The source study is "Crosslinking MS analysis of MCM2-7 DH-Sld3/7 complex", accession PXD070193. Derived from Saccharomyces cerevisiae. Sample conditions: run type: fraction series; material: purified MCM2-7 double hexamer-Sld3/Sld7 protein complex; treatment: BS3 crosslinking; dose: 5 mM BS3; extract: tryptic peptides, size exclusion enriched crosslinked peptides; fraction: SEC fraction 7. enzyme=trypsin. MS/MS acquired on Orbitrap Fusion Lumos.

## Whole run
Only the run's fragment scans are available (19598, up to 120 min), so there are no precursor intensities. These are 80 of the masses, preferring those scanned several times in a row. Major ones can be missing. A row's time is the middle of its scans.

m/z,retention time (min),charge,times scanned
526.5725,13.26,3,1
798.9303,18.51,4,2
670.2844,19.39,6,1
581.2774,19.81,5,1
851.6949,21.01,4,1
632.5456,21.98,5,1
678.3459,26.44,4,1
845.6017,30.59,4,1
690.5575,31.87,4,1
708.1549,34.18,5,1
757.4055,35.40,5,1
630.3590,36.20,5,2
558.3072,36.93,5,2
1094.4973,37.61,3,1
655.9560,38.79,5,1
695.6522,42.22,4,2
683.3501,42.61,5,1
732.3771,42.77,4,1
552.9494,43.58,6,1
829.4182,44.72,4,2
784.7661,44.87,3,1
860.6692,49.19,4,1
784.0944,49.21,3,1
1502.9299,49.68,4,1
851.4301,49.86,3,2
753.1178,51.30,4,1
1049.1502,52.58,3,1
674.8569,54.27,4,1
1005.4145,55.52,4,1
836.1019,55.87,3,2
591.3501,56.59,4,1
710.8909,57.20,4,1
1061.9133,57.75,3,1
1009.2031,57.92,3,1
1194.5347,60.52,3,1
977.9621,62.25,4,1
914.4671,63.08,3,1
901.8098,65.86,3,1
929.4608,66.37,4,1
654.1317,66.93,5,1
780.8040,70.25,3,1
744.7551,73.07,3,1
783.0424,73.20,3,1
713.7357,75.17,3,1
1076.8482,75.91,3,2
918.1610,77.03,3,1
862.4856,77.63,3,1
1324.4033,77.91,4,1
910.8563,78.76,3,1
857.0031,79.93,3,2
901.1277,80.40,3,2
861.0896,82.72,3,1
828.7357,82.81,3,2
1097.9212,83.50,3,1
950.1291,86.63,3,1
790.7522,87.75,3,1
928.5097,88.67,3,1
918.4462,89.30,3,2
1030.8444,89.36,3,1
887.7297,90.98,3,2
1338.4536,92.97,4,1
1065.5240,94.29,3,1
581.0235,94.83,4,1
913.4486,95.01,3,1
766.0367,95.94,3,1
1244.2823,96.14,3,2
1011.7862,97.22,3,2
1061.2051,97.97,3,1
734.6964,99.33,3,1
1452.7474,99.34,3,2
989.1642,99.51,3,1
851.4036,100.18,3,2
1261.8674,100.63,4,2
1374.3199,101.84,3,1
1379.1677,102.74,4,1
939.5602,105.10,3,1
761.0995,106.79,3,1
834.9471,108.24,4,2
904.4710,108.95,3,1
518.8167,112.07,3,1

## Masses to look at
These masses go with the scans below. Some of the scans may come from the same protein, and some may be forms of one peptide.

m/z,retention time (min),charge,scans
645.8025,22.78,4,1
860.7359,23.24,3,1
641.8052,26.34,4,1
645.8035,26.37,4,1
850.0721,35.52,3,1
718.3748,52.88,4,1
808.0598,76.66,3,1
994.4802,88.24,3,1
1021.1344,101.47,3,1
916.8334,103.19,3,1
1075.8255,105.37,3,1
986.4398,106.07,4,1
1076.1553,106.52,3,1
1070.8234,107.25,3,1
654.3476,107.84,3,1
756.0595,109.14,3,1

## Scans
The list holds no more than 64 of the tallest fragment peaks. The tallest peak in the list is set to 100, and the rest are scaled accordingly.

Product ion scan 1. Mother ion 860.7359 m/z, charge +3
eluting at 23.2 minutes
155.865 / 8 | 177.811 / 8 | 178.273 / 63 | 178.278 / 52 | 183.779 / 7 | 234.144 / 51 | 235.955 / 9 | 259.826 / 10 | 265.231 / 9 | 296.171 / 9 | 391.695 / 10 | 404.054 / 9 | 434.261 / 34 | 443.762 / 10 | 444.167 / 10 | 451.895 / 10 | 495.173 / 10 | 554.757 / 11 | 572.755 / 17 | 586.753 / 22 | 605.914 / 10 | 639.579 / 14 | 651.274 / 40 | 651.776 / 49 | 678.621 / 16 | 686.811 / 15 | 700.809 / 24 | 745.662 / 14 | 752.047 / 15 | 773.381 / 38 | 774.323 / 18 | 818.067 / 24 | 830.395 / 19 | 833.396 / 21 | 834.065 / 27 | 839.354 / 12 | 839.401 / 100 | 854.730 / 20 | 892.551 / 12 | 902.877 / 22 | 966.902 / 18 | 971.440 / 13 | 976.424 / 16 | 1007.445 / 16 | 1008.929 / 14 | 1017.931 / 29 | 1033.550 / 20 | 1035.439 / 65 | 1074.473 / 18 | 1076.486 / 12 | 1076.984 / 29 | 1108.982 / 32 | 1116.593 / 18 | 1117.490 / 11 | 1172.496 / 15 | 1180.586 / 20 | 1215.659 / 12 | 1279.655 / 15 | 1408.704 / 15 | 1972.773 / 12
Labelled peaks: y2 +SK (234.144), y4 +SI (434.261), y9 (1033.550), y10 +M(ox) (1180.586), y11 +V (1279.655), y12 +E (1408.704), y13 2+ +H (773.381), b9 (1035.439), b10 +H (1172.496), b10 2+ (586.753), b11 2+ +E (651.274), b12 2+ +V (700.809), b13 2+ +M(ox) (774.323), b15 2+ +EQ (902.877), b16 2+ +Q (966.902), b19 2+ +TIS (1117.490), y10-CH4SO (1116.593), y11-CH4SO (1215.659), b9-CH4SO (971.440), b19-NH3 2+ (1108.982), a9 (1007.445), precursor-CH4SO 3+ (839.401), precursor-H2O 3+ (854.730), b11 2+ isotope (651.776)
Assignment: M(ox)DESDRTAIHEVM(ox)EQQTISISK - 90%

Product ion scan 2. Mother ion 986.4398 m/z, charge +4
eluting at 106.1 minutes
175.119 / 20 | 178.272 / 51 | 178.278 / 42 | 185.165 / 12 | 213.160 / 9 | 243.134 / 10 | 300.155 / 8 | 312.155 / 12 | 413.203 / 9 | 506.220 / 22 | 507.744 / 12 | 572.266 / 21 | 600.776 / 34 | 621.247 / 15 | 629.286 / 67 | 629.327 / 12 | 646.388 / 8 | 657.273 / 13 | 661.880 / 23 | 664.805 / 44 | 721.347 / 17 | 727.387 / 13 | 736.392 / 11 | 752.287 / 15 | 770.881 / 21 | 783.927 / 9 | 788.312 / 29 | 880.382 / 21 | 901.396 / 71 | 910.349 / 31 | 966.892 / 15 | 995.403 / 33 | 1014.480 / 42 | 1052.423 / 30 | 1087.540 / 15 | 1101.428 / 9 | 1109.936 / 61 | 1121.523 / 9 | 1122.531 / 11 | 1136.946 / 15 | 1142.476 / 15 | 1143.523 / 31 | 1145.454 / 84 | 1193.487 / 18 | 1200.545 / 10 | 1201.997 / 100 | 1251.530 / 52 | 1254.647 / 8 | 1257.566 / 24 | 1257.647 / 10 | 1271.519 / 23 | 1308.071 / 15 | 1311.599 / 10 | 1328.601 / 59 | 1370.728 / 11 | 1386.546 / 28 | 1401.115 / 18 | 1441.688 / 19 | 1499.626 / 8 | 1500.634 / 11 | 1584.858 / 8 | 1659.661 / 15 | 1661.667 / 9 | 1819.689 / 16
Labelled peaks: y1 +R (175.119), y4 +ESD (506.220), y5 +D (621.247), y6 +M (752.287), y7 +K (880.382), y8 +D (995.403), y9 +F (1142.476), y10 +E (1271.519), y11 +D (1386.546), y12 +I (1499.626), y13 +C(cam) (1659.661), y14 +C(cam) (1819.689), y14 2+ (910.349), y15 2+ +I (966.892), y17 2+ +NG (1052.423), y18 2+ +D (1109.936), y19 2+ +A (1145.454), y20 2+ +L (1201.997), y21 2+ +V (1251.530), y22 2+ +L (1308.071), b3 +PDV (312.155), b4 +T (413.203), b6 +DE (657.273), b7 +M (788.312), b8 +I (901.396), b9 +L (1014.480), b10 +E (1143.523), b11 +G (1200.545), b12 +G (1257.566), b13 +A (1328.601), b14 +L (1441.688), y18-NH3 2+ (1101.428), y19-NH3 2+ (1136.946), y20-NH3 2+ (1193.487), int LV-CO (185.165), int LV (213.160), int LE (243.134), int LEG (300.155), y12 isotope (1500.634)
Assignment: PDVTDEMILEGGALVLADNGIC(cam)C(cam)IDEFDKMDESDR - 70%; or something unlisted - 30%

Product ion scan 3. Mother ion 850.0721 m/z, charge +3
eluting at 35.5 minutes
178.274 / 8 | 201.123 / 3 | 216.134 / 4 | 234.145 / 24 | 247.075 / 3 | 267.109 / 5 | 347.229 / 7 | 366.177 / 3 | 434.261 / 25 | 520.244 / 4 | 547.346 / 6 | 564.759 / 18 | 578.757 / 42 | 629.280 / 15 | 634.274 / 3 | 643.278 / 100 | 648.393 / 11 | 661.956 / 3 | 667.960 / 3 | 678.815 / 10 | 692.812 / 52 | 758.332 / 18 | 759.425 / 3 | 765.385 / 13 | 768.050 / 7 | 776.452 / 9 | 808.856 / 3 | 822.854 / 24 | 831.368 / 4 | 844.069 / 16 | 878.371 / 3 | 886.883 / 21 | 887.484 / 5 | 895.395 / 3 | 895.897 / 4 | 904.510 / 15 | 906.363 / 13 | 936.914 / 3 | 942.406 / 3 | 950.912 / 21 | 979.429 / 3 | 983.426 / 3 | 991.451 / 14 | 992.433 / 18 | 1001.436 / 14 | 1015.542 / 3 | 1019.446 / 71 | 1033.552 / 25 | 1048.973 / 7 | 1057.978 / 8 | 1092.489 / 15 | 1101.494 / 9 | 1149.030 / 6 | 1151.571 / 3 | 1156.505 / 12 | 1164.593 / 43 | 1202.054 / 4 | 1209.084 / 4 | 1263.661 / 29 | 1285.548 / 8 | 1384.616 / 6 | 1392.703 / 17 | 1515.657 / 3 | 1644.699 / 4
Against scan 1, this peptide measures about 31.99 Da lighter. The peaks in common include that scan's y2, y4 and y9. Shifted by that mass, divided by the ion's charge: scan 1's b13 2+ to 758.332, b15 2+ to 886.883, b16 2+ to 950.912, b19 2+ to 1101.494.
Labelled peaks: y2 +SK (234.145), y3 +I (347.229), y4 +S (434.261), y5 +I (547.346), y6 +T (648.393), y7 +Q (776.452), y8 +Q (904.510), y9 +E (1033.552), y10 +M (1164.593), y11 +V (1263.661), y12 +E (1392.703), y13 2+ +H (765.385), y20 2+ (1151.571), y20 3+ (768.050), y21 2+ +D (1209.084), b2 +MD (247.075), b8 (906.363), b9 +I (1019.446), b10 +H (1156.505), b10 2+ (578.757), b11 +E (1285.548), b11 2+ (643.278), b12 +V (1384.616), b12 2+ (692.812), b13 +M (1515.657), b13 2+ (758.332), b14 +E (1644.699), b14 2+ (822.854), b15 2+ +Q (886.883), b16 2+ +Q (950.912), b17 2+ +T (1001.436), b18 2+ +I (1057.978), b19 2+ +S (1101.494), y2-H2O (216.134), y7-NH3 (759.425), y8-NH3 (887.484), y9-H2O (1015.542), b11-H2O 2+ (634.274), b15-NH3 2+ (878.371), b16-NH3 2+ (942.406), b17-H2O 2+ (992.433), b18-H2O 2+ (1048.973), b19-H2O 2+ (1092.489), b20-H2O 2+ (1149.030), a9 (991.451), precursor-H2O 3+ (844.069), int IS (201.123), int HE (267.109), int HEV (366.177)
Assignment: MDESDRTAIHEVMEQQTISISK - 99%

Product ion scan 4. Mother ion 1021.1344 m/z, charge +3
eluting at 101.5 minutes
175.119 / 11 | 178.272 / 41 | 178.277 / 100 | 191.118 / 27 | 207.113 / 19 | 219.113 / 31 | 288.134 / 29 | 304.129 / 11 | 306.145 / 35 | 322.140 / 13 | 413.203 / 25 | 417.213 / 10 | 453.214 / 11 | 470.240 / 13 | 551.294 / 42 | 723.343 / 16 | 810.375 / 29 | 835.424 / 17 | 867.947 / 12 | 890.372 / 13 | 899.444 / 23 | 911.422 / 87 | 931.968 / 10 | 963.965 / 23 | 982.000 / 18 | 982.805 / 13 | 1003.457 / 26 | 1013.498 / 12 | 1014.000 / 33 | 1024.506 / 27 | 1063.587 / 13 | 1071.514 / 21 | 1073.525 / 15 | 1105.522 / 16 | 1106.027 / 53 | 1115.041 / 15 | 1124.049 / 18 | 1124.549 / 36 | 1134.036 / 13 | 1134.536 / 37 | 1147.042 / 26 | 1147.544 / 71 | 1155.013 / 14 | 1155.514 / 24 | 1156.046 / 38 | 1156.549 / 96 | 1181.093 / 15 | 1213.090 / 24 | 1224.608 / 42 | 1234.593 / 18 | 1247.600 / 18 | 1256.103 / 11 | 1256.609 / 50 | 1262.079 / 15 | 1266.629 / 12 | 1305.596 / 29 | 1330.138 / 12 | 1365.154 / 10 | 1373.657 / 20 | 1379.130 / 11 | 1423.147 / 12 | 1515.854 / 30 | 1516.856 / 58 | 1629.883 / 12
Labelled peaks: y1 +R (175.119), y4 +VYN (551.294), y6 +GD (723.343), y7 +S (810.375), y8 +T (911.422), y9 +I (1024.506), y11 +EL (1266.629), y15 2+ (899.444), y16 2+ +E (963.965), y17 2+ +V (1013.498), b2 +FA (219.113), b3 +S (306.145), b4 +F (453.214), b23 2+ (1305.596), y16-CH4SO 2+ (931.968), y19-H3PO4 2+ (1105.522), y20-H3PO4 2+ (1156.046), y22-H3PO4 2+ (1256.103), b3-H2O (288.134), b23-H3PO4 2+ (1256.609), a2 (191.118), int SFS-H2O (304.129), int SFS (322.140), y20-H3PO4 2+ isotope (1156.549)
Assignment: FASFSLTS(ph)DVEERVM(ox)ELITSGDVYNR - 98%

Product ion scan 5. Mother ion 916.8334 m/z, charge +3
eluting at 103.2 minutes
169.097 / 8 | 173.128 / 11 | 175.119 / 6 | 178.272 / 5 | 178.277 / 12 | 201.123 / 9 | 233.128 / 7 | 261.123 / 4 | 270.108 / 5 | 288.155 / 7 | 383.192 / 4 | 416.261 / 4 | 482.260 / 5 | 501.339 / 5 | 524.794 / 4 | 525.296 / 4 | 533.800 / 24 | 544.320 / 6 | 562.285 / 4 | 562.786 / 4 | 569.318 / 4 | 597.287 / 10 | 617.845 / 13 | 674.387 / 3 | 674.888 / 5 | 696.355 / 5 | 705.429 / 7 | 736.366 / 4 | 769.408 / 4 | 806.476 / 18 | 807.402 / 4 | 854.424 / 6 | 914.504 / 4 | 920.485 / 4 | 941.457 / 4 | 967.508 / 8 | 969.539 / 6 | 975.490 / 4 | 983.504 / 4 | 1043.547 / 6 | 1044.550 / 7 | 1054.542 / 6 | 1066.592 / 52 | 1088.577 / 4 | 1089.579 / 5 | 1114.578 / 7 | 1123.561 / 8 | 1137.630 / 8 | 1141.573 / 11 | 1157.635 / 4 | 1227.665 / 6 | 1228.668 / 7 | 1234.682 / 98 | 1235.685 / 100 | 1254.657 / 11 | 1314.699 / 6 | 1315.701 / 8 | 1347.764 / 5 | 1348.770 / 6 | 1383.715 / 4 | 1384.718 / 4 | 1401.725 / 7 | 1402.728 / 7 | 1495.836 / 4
Labelled peaks: y4 (501.339), y6 +GF (705.429), y7 +T (806.476), y8 +Y (969.539), y9 +P (1066.592), y9 2+ (533.800), y10 +A (1137.630), y10 2+ (569.318), y11 +P (1234.682), y11 2+ (617.845), y12 +L (1347.764), y12 2+ (674.387), b2 +SL (201.123), b3 +S (288.155), b8 (769.408), b10 +DV (983.504), b12 +TG (1141.573), b13 +I (1254.657), b14 +F (1401.725), y9-H2O 2+ (524.794), b12-H2O (1123.561), b14-H2O (1383.715), a2 (173.128), int PA (169.097), int PY-CO (233.128), int PY (261.123), int PGD (270.108), int PGDI (383.192), int PGDIV (482.260), int PGDIVD (597.287), int PYTGFK(ac) (736.366), y9-H2O 2+ isotope (525.296), y12 2+ isotope (674.888), y11 isotope (1235.685), y12 isotope (1348.770), b14-H2O isotope (1384.718), b14 isotope (1402.728)
Assignment: SLSPGDIVDVTGIFLPAPYTGFK(ac)ALK - 55%; or SLSPGDIVDVTGIFLPAPYTGFKALK(ac) - 35%
Same sequence; the site is what is uncertain.

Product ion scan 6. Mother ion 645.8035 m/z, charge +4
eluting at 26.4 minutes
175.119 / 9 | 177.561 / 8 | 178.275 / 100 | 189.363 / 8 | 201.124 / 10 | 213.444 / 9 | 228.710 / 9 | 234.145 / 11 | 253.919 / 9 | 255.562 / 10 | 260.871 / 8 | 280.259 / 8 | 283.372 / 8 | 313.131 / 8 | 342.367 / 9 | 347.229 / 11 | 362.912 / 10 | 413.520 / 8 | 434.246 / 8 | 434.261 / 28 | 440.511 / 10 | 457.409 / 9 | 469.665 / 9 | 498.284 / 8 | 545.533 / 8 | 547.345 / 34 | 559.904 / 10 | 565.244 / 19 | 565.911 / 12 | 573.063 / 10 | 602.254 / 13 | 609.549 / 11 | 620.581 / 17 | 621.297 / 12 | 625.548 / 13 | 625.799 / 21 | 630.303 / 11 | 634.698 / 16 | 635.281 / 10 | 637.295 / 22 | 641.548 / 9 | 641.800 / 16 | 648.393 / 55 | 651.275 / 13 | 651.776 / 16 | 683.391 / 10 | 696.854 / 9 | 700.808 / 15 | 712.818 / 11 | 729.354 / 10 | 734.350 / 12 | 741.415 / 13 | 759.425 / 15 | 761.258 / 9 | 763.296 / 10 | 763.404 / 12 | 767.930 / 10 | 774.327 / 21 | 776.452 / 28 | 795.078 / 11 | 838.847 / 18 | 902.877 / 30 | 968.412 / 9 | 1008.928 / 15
Same neutral mass as scan 1, in a different charge state, but 3 min later. The peaks in common include scan 1's b11 2+, b12 2+, b13 2+, b15 2+, y2 and y4.
Labelled peaks: y2 +SK (234.145), y3 +I (347.229), y4 +S (434.261), y5 +I (547.345), y6 +T (648.393), y7 +Q (776.452), b11 2+ (651.275), b12 2+ +V (700.808), b13 2+ +M(ox) (774.327), b14 2+ +E (838.847), b15 2+ +Q (902.877), b15 3+ (602.254), y7-NH3 (759.425), precursor-NH3 4+ (641.548), precursor-NH3 4+ isotope (641.800), b11 2+ isotope (651.776)
Assignment: M(ox)DESDRTAIHEVM(ox)EQQTISISK - 90%

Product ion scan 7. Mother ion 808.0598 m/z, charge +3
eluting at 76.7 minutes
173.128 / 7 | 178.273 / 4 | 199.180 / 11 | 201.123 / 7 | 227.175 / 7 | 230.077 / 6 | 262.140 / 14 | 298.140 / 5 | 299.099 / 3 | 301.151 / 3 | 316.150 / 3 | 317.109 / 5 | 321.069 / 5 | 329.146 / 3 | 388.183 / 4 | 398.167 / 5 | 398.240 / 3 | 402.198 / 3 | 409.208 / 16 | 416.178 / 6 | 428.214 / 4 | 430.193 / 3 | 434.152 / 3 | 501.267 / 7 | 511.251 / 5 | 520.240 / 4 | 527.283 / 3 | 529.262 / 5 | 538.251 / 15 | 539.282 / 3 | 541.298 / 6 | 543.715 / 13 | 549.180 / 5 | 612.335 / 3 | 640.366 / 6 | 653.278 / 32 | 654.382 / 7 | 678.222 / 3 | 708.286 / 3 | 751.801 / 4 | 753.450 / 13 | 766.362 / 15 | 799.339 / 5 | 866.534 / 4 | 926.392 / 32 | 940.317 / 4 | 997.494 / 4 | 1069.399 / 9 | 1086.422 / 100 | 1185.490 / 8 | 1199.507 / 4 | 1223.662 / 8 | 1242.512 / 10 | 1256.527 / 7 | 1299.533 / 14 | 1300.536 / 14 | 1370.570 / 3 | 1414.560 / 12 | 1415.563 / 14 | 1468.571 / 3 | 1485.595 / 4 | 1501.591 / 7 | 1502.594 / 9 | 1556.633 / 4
Labelled peaks: y2 +DK (262.140), y3 +F (409.208), y4 +E (538.251), y5 +D (653.278), y6 +I (766.362), y7 +C(cam) (926.392), y8 +C(cam) (1086.422), y8 2+ (543.715), y9 +I (1199.507), y10 +G (1256.527), y11 +N (1370.570), y12 +D (1485.595), y13 +A (1556.633), b2 +IL (227.175), b6 (541.298), b7 +L (654.382), b8 +V (753.450), b9 +L (866.534), b13 (1223.662), y4-H2O (520.240), y8-NH3 (1069.399), y12-NH3 (1468.571), a2 (199.180), int DN (230.077), int C(cam)C(cam) (321.069), int IC(cam)C(cam) (434.152), int C(cam)C(cam)ID (549.180)
Assignment: ILEGGALVLADNGIC(cam)C(cam)IDEFDK - 99%

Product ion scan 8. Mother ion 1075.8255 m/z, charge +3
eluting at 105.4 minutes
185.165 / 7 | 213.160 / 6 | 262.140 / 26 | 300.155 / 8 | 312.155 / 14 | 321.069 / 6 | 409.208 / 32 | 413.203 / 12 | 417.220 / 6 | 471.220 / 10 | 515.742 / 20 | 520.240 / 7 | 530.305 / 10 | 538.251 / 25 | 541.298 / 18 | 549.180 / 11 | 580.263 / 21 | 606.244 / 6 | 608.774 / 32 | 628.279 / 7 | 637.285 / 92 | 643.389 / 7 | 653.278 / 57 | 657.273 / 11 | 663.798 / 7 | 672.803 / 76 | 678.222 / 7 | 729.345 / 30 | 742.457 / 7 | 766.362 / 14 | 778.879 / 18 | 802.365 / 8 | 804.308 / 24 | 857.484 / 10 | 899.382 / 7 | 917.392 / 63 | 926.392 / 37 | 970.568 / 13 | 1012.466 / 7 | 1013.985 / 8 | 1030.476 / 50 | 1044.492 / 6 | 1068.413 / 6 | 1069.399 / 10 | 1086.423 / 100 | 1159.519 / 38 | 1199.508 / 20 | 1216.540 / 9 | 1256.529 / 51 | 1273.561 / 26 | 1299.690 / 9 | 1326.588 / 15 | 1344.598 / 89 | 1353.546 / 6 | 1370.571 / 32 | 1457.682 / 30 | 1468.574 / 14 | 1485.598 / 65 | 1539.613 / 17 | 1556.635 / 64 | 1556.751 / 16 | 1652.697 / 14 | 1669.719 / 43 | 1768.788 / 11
Compared with scan 7, this peptide measures about 803.30 Da heavier. The peaks in common include that scan's y6, y7, y8, y9, y10, y11, y12 and y13. Moved by the same mass: scan 7's b2 to 1030.476 (b9 here), b6 to 1344.598 (b13 here), b7 to 1457.682 (b14 here), b8 to 1556.751 (b15 here).
Labelled peaks: y2 +DK (262.140), y3 +F (409.208), y4 +E (538.251), y5 +D (653.278), y6 +I (766.362), y7 +C(cam) (926.392), y8 +C(cam) (1086.423), y9 +I (1199.508), y10 +G (1256.529), y11 +N (1370.571), y12 +D (1485.598), y13 +A (1556.635), y14 +L (1669.719), y15 +V (1768.788), b3 +DPV (312.155), b4 +T (413.203), b6 +DE (657.273), b7 +M(ox) (804.308), b8 +I (917.392), b9 +L (1030.476), b10 +E (1159.519), b11 +G (1216.540), b12 +G (1273.561), b13 +A (1344.598), b14 +L (1457.682), b15 +V (1556.751), y4-H2O (520.240), y8-H2O (1068.413), y8-NH3 (1069.399), y11-NH3 (1353.546), y12-NH3 (1468.574), y13-NH3 (1539.613), y14-NH3 (1652.697), b8-H2O (899.382), b9-H2O (1012.466), b13-H2O (1326.588), int LV-CO (185.165), int LV (213.160), int LEG (300.155), int C(cam)C(cam) (321.069), int C(cam)C(cam)ID (549.180)
Assignment: DPVTDEM(ox)ILEGGALVLADNGIC(cam)C(cam)IDEFDK - 65%; or PDVTDEM(ox)ILEGGALVLADNGIC(cam)C(cam)IDEFDK - 35%
The order of two neighbouring residues is in doubt.

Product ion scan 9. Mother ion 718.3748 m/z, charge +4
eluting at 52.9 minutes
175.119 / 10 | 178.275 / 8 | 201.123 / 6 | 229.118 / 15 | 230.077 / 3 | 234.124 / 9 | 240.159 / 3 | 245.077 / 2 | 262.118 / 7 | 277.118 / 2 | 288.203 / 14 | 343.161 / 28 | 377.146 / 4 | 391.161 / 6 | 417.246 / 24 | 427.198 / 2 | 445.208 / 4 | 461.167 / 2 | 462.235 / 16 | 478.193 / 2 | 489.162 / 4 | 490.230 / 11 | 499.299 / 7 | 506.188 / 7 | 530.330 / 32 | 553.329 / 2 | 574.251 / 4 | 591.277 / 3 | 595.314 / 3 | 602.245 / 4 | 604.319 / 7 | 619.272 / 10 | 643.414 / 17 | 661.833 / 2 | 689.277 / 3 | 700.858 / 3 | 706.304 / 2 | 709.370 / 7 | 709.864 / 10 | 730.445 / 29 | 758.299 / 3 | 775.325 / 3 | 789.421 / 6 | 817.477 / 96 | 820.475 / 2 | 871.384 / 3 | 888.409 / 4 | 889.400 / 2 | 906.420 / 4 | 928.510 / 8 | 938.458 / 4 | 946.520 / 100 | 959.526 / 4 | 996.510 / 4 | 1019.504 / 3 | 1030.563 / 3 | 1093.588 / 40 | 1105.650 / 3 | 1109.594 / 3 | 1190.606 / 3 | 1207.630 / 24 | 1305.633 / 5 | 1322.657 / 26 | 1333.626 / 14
Labelled peaks: y1 +R (175.119), y7 (789.421), y9 +GI (959.526), y10 +A (1030.563), b22-NH3 2+ (1190.606)
Assignment: TAIHEVMEQQ(deam)TISISK(ac)AGINTTLNAR via the M+1 peak - 25%; or TAIHEVMEQ(deam)QTISISK(ac)AGINTTLNAR via the M+1 peak - 25%; or something unlisted - 50%

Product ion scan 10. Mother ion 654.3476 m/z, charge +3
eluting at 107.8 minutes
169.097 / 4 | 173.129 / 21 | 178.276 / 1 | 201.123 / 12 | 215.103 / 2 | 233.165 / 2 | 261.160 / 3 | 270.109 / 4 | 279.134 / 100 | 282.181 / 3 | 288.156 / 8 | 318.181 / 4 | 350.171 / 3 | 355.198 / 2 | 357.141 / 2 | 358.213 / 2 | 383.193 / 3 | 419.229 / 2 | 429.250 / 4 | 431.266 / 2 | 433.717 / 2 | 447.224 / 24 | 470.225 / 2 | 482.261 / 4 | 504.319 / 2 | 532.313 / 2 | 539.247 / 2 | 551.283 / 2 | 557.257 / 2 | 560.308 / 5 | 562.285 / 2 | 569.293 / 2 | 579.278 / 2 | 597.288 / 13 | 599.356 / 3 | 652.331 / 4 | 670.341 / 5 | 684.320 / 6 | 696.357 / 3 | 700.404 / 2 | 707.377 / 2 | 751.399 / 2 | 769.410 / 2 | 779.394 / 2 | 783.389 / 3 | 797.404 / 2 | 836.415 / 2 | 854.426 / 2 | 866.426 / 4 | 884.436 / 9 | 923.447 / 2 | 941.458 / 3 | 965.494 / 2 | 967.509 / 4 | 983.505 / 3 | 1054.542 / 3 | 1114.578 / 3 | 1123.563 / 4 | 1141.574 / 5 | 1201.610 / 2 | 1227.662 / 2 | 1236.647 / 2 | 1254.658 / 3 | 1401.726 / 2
Labelled peaks: y2 +PY (279.134), y3 +A (350.171), y4 +P (447.224), y5 +L (560.308), y6 +F (707.377), b2 +SL (201.123), b3 +S (288.156), b6 +PGD (557.257), b7 +I (670.341), b8 +V (769.410), b9 +D (884.436), b10 +V (983.505), b12 +TG (1141.574), b13 +I (1254.658), b14 +F (1401.726), b6-H2O (539.247), b7-H2O (652.331), b8-H2O (751.399), b9-H2O (866.426), b10-H2O (965.494), b12-H2O (1123.563), b13-H2O (1236.647), a2 (173.129), int PA (169.097), int VD (215.103), int IF-CO (233.165), int IF (261.160), int PGD (270.109), int LPA (282.181), int GIF (318.181), int LSPG (355.198), int SPGD (357.141), int FLP (358.213), int PGDI (383.193), int TGIF (419.229), int FLPA (429.250), int GIFL (431.266), int PGDIV (482.261), int PGDIVD (597.288)
Assignment: SLSPGDIVDVTGIFLPAPY - 99%

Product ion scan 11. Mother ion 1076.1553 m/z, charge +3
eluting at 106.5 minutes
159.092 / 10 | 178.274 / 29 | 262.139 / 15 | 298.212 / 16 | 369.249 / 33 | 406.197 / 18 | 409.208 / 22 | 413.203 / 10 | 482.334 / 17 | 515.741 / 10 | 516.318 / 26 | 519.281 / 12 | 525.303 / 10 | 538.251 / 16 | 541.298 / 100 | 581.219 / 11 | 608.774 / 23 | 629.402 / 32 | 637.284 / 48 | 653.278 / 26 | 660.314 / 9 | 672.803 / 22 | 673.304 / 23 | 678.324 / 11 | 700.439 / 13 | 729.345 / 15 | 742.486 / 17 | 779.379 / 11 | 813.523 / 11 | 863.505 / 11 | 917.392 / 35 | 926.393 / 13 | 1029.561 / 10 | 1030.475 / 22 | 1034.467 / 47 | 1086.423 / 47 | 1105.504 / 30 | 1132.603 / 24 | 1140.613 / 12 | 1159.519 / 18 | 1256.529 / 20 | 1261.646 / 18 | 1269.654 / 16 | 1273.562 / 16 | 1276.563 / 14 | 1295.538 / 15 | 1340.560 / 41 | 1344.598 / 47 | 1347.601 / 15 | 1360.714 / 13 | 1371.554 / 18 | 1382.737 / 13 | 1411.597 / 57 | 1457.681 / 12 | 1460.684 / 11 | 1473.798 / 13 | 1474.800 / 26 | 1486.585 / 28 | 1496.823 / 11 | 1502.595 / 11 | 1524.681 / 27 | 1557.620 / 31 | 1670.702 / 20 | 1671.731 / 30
Against scan 7, the neutral mass is about 804.29 Da heavier. Recurring here: that scan's y2, y3, y4, y5, y7, y8 and y10.
Labelled peaks: y2 +DK (262.139), y3 +F (409.208), y4 +E (538.251), y5 +D (653.278), y7 +C(cam)I (926.393), y8 +C(cam) (1086.423), y10 +GI (1256.529), y11 +N(deam) (1371.554), y12 +D (1486.585), y13 +A (1557.620), y14 +L (1670.702), y19 2+ (1034.467), b4 (413.203), b8 (917.392), b9 +L (1030.475), b10 +E (1159.519), b12 +GG (1273.562), b13 +A (1344.598), b14 +L (1457.681)
Assignment: DPVTDEM(ox)ILEGGALVLADN(deam)GIC(cam)C(cam)IDEFDK - 95%

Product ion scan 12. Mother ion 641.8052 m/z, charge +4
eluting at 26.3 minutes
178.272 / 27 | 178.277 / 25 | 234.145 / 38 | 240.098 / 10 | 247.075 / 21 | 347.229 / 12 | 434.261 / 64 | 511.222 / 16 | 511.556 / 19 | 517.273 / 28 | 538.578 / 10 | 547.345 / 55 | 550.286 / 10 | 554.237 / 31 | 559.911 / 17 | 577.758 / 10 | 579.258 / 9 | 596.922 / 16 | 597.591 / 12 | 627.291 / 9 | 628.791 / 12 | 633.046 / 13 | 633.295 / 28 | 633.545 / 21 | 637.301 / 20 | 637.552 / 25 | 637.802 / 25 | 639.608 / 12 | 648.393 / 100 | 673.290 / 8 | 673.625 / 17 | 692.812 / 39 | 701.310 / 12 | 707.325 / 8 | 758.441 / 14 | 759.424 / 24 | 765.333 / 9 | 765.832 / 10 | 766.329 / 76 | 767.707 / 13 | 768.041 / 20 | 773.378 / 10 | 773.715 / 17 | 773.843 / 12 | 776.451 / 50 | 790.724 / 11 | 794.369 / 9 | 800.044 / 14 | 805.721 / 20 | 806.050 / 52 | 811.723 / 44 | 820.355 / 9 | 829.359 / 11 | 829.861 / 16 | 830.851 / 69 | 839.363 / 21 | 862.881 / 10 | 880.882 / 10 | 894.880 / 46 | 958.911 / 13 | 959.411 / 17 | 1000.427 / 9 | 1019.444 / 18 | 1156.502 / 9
Against scan 6, the neutral mass is about 15.99 Da lighter. Shared peaks include scan 6's y2, y3, y4, y5, y6 and y7. Moved by the same mass, divided by the ion's charge: that scan's b12 2+ to 692.812, b13 2+ to 766.329, b14 2+ to 830.851, b15 2+ to 894.880, b15 3+ to 596.922.
Labelled peaks: y2 +SK (234.145), y3 +I (347.229), y4 +S (434.261), y5 +I (547.345), y6 +T (648.393), y7 +Q (776.451), y13 2+ (773.378), y21 3+ (811.723), b2 +MD (247.075), b9 (1019.444), b10 +H (1156.502), b12 2+ +EV (692.812), b13 2+ +M(ox) (766.329), b13 3+ (511.222), b14 2+ +E (830.851), b14 3+ (554.237), b15 2+ +Q (894.880), b15 3+ (596.922), b16 2+ +Q (958.911), b16 3+ (639.608), b17 3+ +T (673.290), y7-H2O (758.441), y7-NH3 (759.424), b17-H2O 2+ (1000.427), precursor-H2O 4+ (637.301), precursor-NH3 4+ (637.552), b13 3+ isotope (511.556), precursor-NH3 4+ isotope (637.802), b17 3+ isotope (673.625), b16 2+ isotope (959.411)
Assignment: MDESDRTAIHEVM(ox)EQQTISISK - 99%

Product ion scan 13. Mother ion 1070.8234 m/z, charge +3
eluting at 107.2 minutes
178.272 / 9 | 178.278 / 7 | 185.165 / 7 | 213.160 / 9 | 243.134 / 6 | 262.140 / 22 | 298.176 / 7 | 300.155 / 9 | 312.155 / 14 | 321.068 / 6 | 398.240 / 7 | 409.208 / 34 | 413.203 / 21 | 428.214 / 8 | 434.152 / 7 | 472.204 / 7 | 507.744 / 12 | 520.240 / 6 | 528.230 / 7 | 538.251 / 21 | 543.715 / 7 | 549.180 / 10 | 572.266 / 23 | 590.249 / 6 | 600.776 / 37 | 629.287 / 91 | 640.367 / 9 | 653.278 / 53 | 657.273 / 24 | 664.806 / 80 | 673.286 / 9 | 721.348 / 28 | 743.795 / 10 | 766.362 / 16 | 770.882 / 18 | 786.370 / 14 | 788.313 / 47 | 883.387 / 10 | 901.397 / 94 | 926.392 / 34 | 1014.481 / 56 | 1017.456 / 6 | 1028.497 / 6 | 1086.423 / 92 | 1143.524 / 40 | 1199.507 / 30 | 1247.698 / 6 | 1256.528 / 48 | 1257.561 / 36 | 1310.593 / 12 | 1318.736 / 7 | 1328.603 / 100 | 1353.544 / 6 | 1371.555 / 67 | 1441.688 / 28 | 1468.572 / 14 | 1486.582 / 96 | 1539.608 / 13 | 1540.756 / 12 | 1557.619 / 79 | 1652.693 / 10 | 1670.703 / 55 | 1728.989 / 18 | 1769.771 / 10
Compared with scan 11, the neutral mass is about 16.00 Da lighter. The peaks in common include that scan's y5, y7, y8, y10, y11, y12, y13 and y14. Moved by the same mass: that scan's b8 to 901.397, b9 to 1014.481, b10 to 1143.524, b12 to 1257.561, b13 to 1328.603.
Labelled peaks: y2 +DK (262.140), y3 +F (409.208), y4 +E (538.251), y5 +D (653.278), y6 +I (766.362), y7 +C(cam) (926.392), y8 +C(cam) (1086.423), y8 2+ (543.715), y9 +I (1199.507), y10 +G (1256.528), y11 +N(deam) (1371.555), y12 +D (1486.582), y12 2+ (743.795), y13 +A (1557.619), y14 +L (1670.703), y15 +V (1769.771), b3 +DPV (312.155), b4 +T (413.203), b5 +D (528.230), b6 +E (657.273), b7 +M (788.313), b8 +I (901.397), b9 +L (1014.481), b10 +E (1143.524), b12 +GG (1257.561), b13 +A (1328.603), b14 +L (1441.688), b15 +V (1540.756), y4-H2O (520.240), y11-H2O (1353.544), y12-H2O (1468.572), y13-H2O (1539.608), y14-H2O (1652.693), b8-H2O (883.387), b13-H2O (1310.593), int LV-CO (185.165), int LV (213.160), int LE (243.134), int PVT (298.176), int LEG (300.155), int C(cam)C(cam) (321.068), int IC(cam)C(cam) (434.152), int C(cam)C(cam)ID (549.180), int PVTDEM (673.286)
Assignment: DPVTDEMILEGGALVLADN(deam)GIC(cam)C(cam)IDEFDK - 85%; or PDVTDEMILEGGALVLADN(deam)GIC(cam)C(cam)IDEFDK - 15%
The order of two neighbouring residues is in doubt.

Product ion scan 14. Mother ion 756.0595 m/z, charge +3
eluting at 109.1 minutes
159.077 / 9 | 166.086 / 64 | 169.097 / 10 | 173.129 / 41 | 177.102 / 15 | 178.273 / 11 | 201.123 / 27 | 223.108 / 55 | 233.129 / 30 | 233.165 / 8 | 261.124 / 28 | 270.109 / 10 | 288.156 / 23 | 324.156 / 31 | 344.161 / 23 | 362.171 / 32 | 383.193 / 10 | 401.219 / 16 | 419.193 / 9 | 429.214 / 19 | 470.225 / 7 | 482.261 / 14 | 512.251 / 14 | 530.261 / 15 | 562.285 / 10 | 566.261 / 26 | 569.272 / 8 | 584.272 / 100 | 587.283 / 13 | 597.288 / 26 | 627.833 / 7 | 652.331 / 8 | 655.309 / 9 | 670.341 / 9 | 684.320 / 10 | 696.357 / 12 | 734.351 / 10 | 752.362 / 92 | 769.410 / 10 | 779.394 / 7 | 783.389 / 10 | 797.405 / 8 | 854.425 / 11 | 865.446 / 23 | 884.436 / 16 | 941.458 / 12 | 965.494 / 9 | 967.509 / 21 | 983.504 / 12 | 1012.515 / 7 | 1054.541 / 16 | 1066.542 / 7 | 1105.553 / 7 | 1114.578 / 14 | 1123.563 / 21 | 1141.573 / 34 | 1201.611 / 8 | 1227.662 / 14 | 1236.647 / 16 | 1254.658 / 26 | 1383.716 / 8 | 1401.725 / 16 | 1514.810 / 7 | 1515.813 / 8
Relative to scan 10, the neutral mass is about 305.14 Da heavier. Shared peaks include that scan's b3, b7, b8, b9, b10, b12, b13 and b14. Shifted by that mass: that scan's y2 to 584.272 (y5 here), y3 to 655.309 (y6 here), y4 to 752.362 (y7 here), y5 to 865.446 (y8 here), y6 to 1012.515 (y9 here).
Labelled peaks: y1 +F (166.086), y2 +G (223.108), y3 +T (324.156), y5 +PY (584.272), y6 +A (655.309), y7 +P (752.362), y8 +L (865.446), y9 +F (1012.515), b2 +SL (201.123), b3 +S (288.156), b7 (670.341), b8 +V (769.410), b9 +D (884.436), b10 +V (983.504), b12 +TG (1141.573), b13 +I (1254.658), b14 +F (1401.725), b15 +L (1514.810), y5-H2O (566.261), y7-H2O (734.351), b7-H2O (652.331), b10-H2O (965.494), b11-H2O (1066.542), b12-H2O (1123.563), b13-H2O (1236.647), b14-H2O (1383.716), a2 (173.129), int TG (159.077), int PA (169.097), int PY-CO (233.129), int PY (261.124), int PGD (270.109), int PYT-H2O (344.161), int PYT (362.171), int PGDI (383.193), int PYTG (419.193), int PAPY (429.214), int PGDIV (482.261), int PAPYT (530.261), int PAPYTG (587.283), int PGDIVD (597.288), b15 isotope (1515.813)
Assignment: SLSPGDIVDVTGIFLPAPYTGF - 99%

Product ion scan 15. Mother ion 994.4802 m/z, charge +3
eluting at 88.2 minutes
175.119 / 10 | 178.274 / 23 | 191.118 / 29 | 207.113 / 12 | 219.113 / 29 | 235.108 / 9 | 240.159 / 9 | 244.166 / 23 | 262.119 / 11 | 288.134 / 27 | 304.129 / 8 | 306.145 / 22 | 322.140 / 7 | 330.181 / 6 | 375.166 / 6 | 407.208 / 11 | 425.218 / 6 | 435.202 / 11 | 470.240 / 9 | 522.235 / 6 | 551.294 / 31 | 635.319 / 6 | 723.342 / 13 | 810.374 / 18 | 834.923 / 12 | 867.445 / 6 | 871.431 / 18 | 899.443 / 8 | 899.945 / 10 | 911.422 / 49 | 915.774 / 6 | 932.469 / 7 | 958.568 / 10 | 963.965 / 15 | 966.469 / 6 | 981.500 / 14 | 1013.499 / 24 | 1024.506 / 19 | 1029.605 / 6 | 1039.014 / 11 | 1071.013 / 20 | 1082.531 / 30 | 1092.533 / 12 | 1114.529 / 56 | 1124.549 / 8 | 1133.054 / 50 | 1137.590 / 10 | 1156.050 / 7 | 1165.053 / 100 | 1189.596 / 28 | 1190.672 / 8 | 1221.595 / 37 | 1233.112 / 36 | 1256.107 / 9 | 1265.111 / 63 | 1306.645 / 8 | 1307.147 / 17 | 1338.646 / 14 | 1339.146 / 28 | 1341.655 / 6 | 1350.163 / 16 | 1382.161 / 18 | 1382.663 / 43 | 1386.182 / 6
Compared with scan 4, the neutral mass is about 79.96 Da lighter. Shared peaks include scan 4's y4, y6, y7, y8, y9, y15 2+, y16 2+ and y17 2+.
Labelled peaks: y1 +R (175.119), y4 +VYN (551.294), y6 +GD (723.342), y7 +S (810.374), y8 +T (911.422), y9 +I (1024.506), y10 +L (1137.590), y14 2+ (834.923), y15 2+ +E (899.443), y16 2+ +E (963.965), y17 2+ +V (1013.499), y18 2+ +D (1071.013), y19 2+ +S (1114.529), y20 2+ +T (1165.053), y21 2+ +L (1221.595), y22 2+ +S (1265.111), y23 2+ +F (1338.646), y24 2+ +S (1382.161), b2 +FA (219.113), b3 +S (306.145), y15-CH4SO 2+ (867.445), y17-CH4SO 2+ (981.500), y18-CH4SO 2+ (1039.014), y19-CH4SO 2+ (1082.531), y20-CH4SO 2+ (1133.054), y20-H2O 2+ (1156.050), y21-CH4SO 2+ (1189.596), y22-CH4SO 2+ (1233.112), y22-H2O 2+ (1256.107), y23-CH4SO 2+ (1306.645), y24-CH4SO 2+ (1350.163), b3-H2O (288.134), b4-H2O (435.202), b5-H2O (522.235), b6-H2O (635.319), a2 (191.118), int SF-CO (207.113), int SF (235.108), int SFS-H2O (304.129), int SFS (322.140), y15 2+ isotope (899.945), y23-CH4SO 2+ isotope (1307.147), y23 2+ isotope (1339.146), y24 2+ isotope (1382.663)
Assignment: FASFSLTSDVEERVM(ox)ELITSGDVYNR - 99%

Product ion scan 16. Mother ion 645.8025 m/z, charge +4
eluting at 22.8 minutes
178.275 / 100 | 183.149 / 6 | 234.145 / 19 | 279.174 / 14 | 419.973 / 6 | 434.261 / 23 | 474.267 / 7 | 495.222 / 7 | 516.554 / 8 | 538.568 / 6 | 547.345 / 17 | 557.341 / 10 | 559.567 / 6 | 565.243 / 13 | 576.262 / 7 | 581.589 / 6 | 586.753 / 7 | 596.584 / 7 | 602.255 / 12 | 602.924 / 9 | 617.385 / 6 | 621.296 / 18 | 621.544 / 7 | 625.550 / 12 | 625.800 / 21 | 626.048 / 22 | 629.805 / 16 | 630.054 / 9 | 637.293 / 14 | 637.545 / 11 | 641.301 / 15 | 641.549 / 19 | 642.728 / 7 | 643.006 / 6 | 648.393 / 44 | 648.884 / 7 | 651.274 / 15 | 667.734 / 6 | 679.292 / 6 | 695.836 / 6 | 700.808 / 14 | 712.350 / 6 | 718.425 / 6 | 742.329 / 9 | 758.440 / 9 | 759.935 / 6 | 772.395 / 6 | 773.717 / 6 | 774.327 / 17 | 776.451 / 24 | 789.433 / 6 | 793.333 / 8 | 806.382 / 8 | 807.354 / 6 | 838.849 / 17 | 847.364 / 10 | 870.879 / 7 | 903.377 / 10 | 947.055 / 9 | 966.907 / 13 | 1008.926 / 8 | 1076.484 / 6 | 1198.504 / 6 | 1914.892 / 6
Same precursor as scan 6, but 4 min earlier. Recurring here: scan 6's b13 2+, b14 2+, b15 3+, y2, y4, y5, y6 and y7.
Labelled peaks: y2 +SK (234.145), y4 +SI (434.261), y5 +I (547.345), y6 +T (648.393), y7 +Q (776.451), b10 2+ (586.753), b11 2+ +E (651.274), b12 2+ +V (700.808), b13 2+ +M(ox) (774.327), b13 3+ (516.554), b14 2+ +E (838.849), b14 3+ (559.567), b15 3+ +Q (602.255), b16 2+ +Q (966.907), y7-H2O (758.440), b17-NH3 2+ (1008.926), precursor-CH4SO 4+ (629.805), precursor-H2O 4+ (641.301), precursor-NH3 4+ (641.549), precursor-CH4SO 4+ isotope (630.054)
Assignment: M(ox)DESDRTAIHEVM(ox)EQQTISISK - 90%

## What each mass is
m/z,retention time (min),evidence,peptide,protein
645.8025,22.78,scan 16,M(ox)DESDRTAIHEVM(ox)EQQTISISK,MCM7
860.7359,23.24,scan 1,M(ox)DESDRTAIHEVM(ox)EQQTISISK,MCM7
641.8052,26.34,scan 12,MDESDRTAIHEVM(ox)EQQTISISK,MCM7
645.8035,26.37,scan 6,M(ox)DESDRTAIHEVM(ox)EQQTISISK,MCM7
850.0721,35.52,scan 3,MDESDRTAIHEVMEQQTISISK,MCM7
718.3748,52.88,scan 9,TAIHEVMEQQ(deam)TISISK(ac)AGINTTLNAR via the M+1 peak (only a guess),"MCM7, if the peptide is right"
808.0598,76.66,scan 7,ILEGGALVLADNGIC(cam)C(cam)IDEFDK,MCM7
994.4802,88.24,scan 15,FASFSLTSDVEERVM(ox)ELITSGDVYNR,MCM7
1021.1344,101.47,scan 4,FASFSLTS(ph)DVEERVM(ox)ELITSGDVYNR,MCM7
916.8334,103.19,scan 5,SLSPGDIVDVTGIFLPAPYTGFK(ac)ALK (site uncertain),MCM7
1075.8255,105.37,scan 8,DPVTDEM(ox)ILEGGALVLADNGIC(cam)C(cam)IDEFDK (uncertain),"MCM7, if the peptide is right"
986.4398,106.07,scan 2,PDVTDEMILEGGALVLADNGIC(cam)C(cam)IDEFDKMDESDR (uncertain),-
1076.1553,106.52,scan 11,DPVTDEM(ox)ILEGGALVLADN(deam)GIC(cam)C(cam)IDEFDK,MCM7
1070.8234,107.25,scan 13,DPVTDEMILEGGALVLADN(deam)GIC(cam)C(cam)IDEFDK,MCM7
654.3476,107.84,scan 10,SLSPGDIVDVTGIFLPAPY,MCM7
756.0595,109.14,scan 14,SLSPGDIVDVTGIFLPAPYTGF,MCM7

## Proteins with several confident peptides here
- Scans 1, 3, 4, 5, 6, 7, 10, 11, 12, 13, 14, 15 and 16: 7 peptides of DNA replication licensing factor MCM7 (MCM7, P38132). These scans cover residues 342-367, 388-413 and 500-550 of its 845 residues. Scans 8 and 9 may belong here too.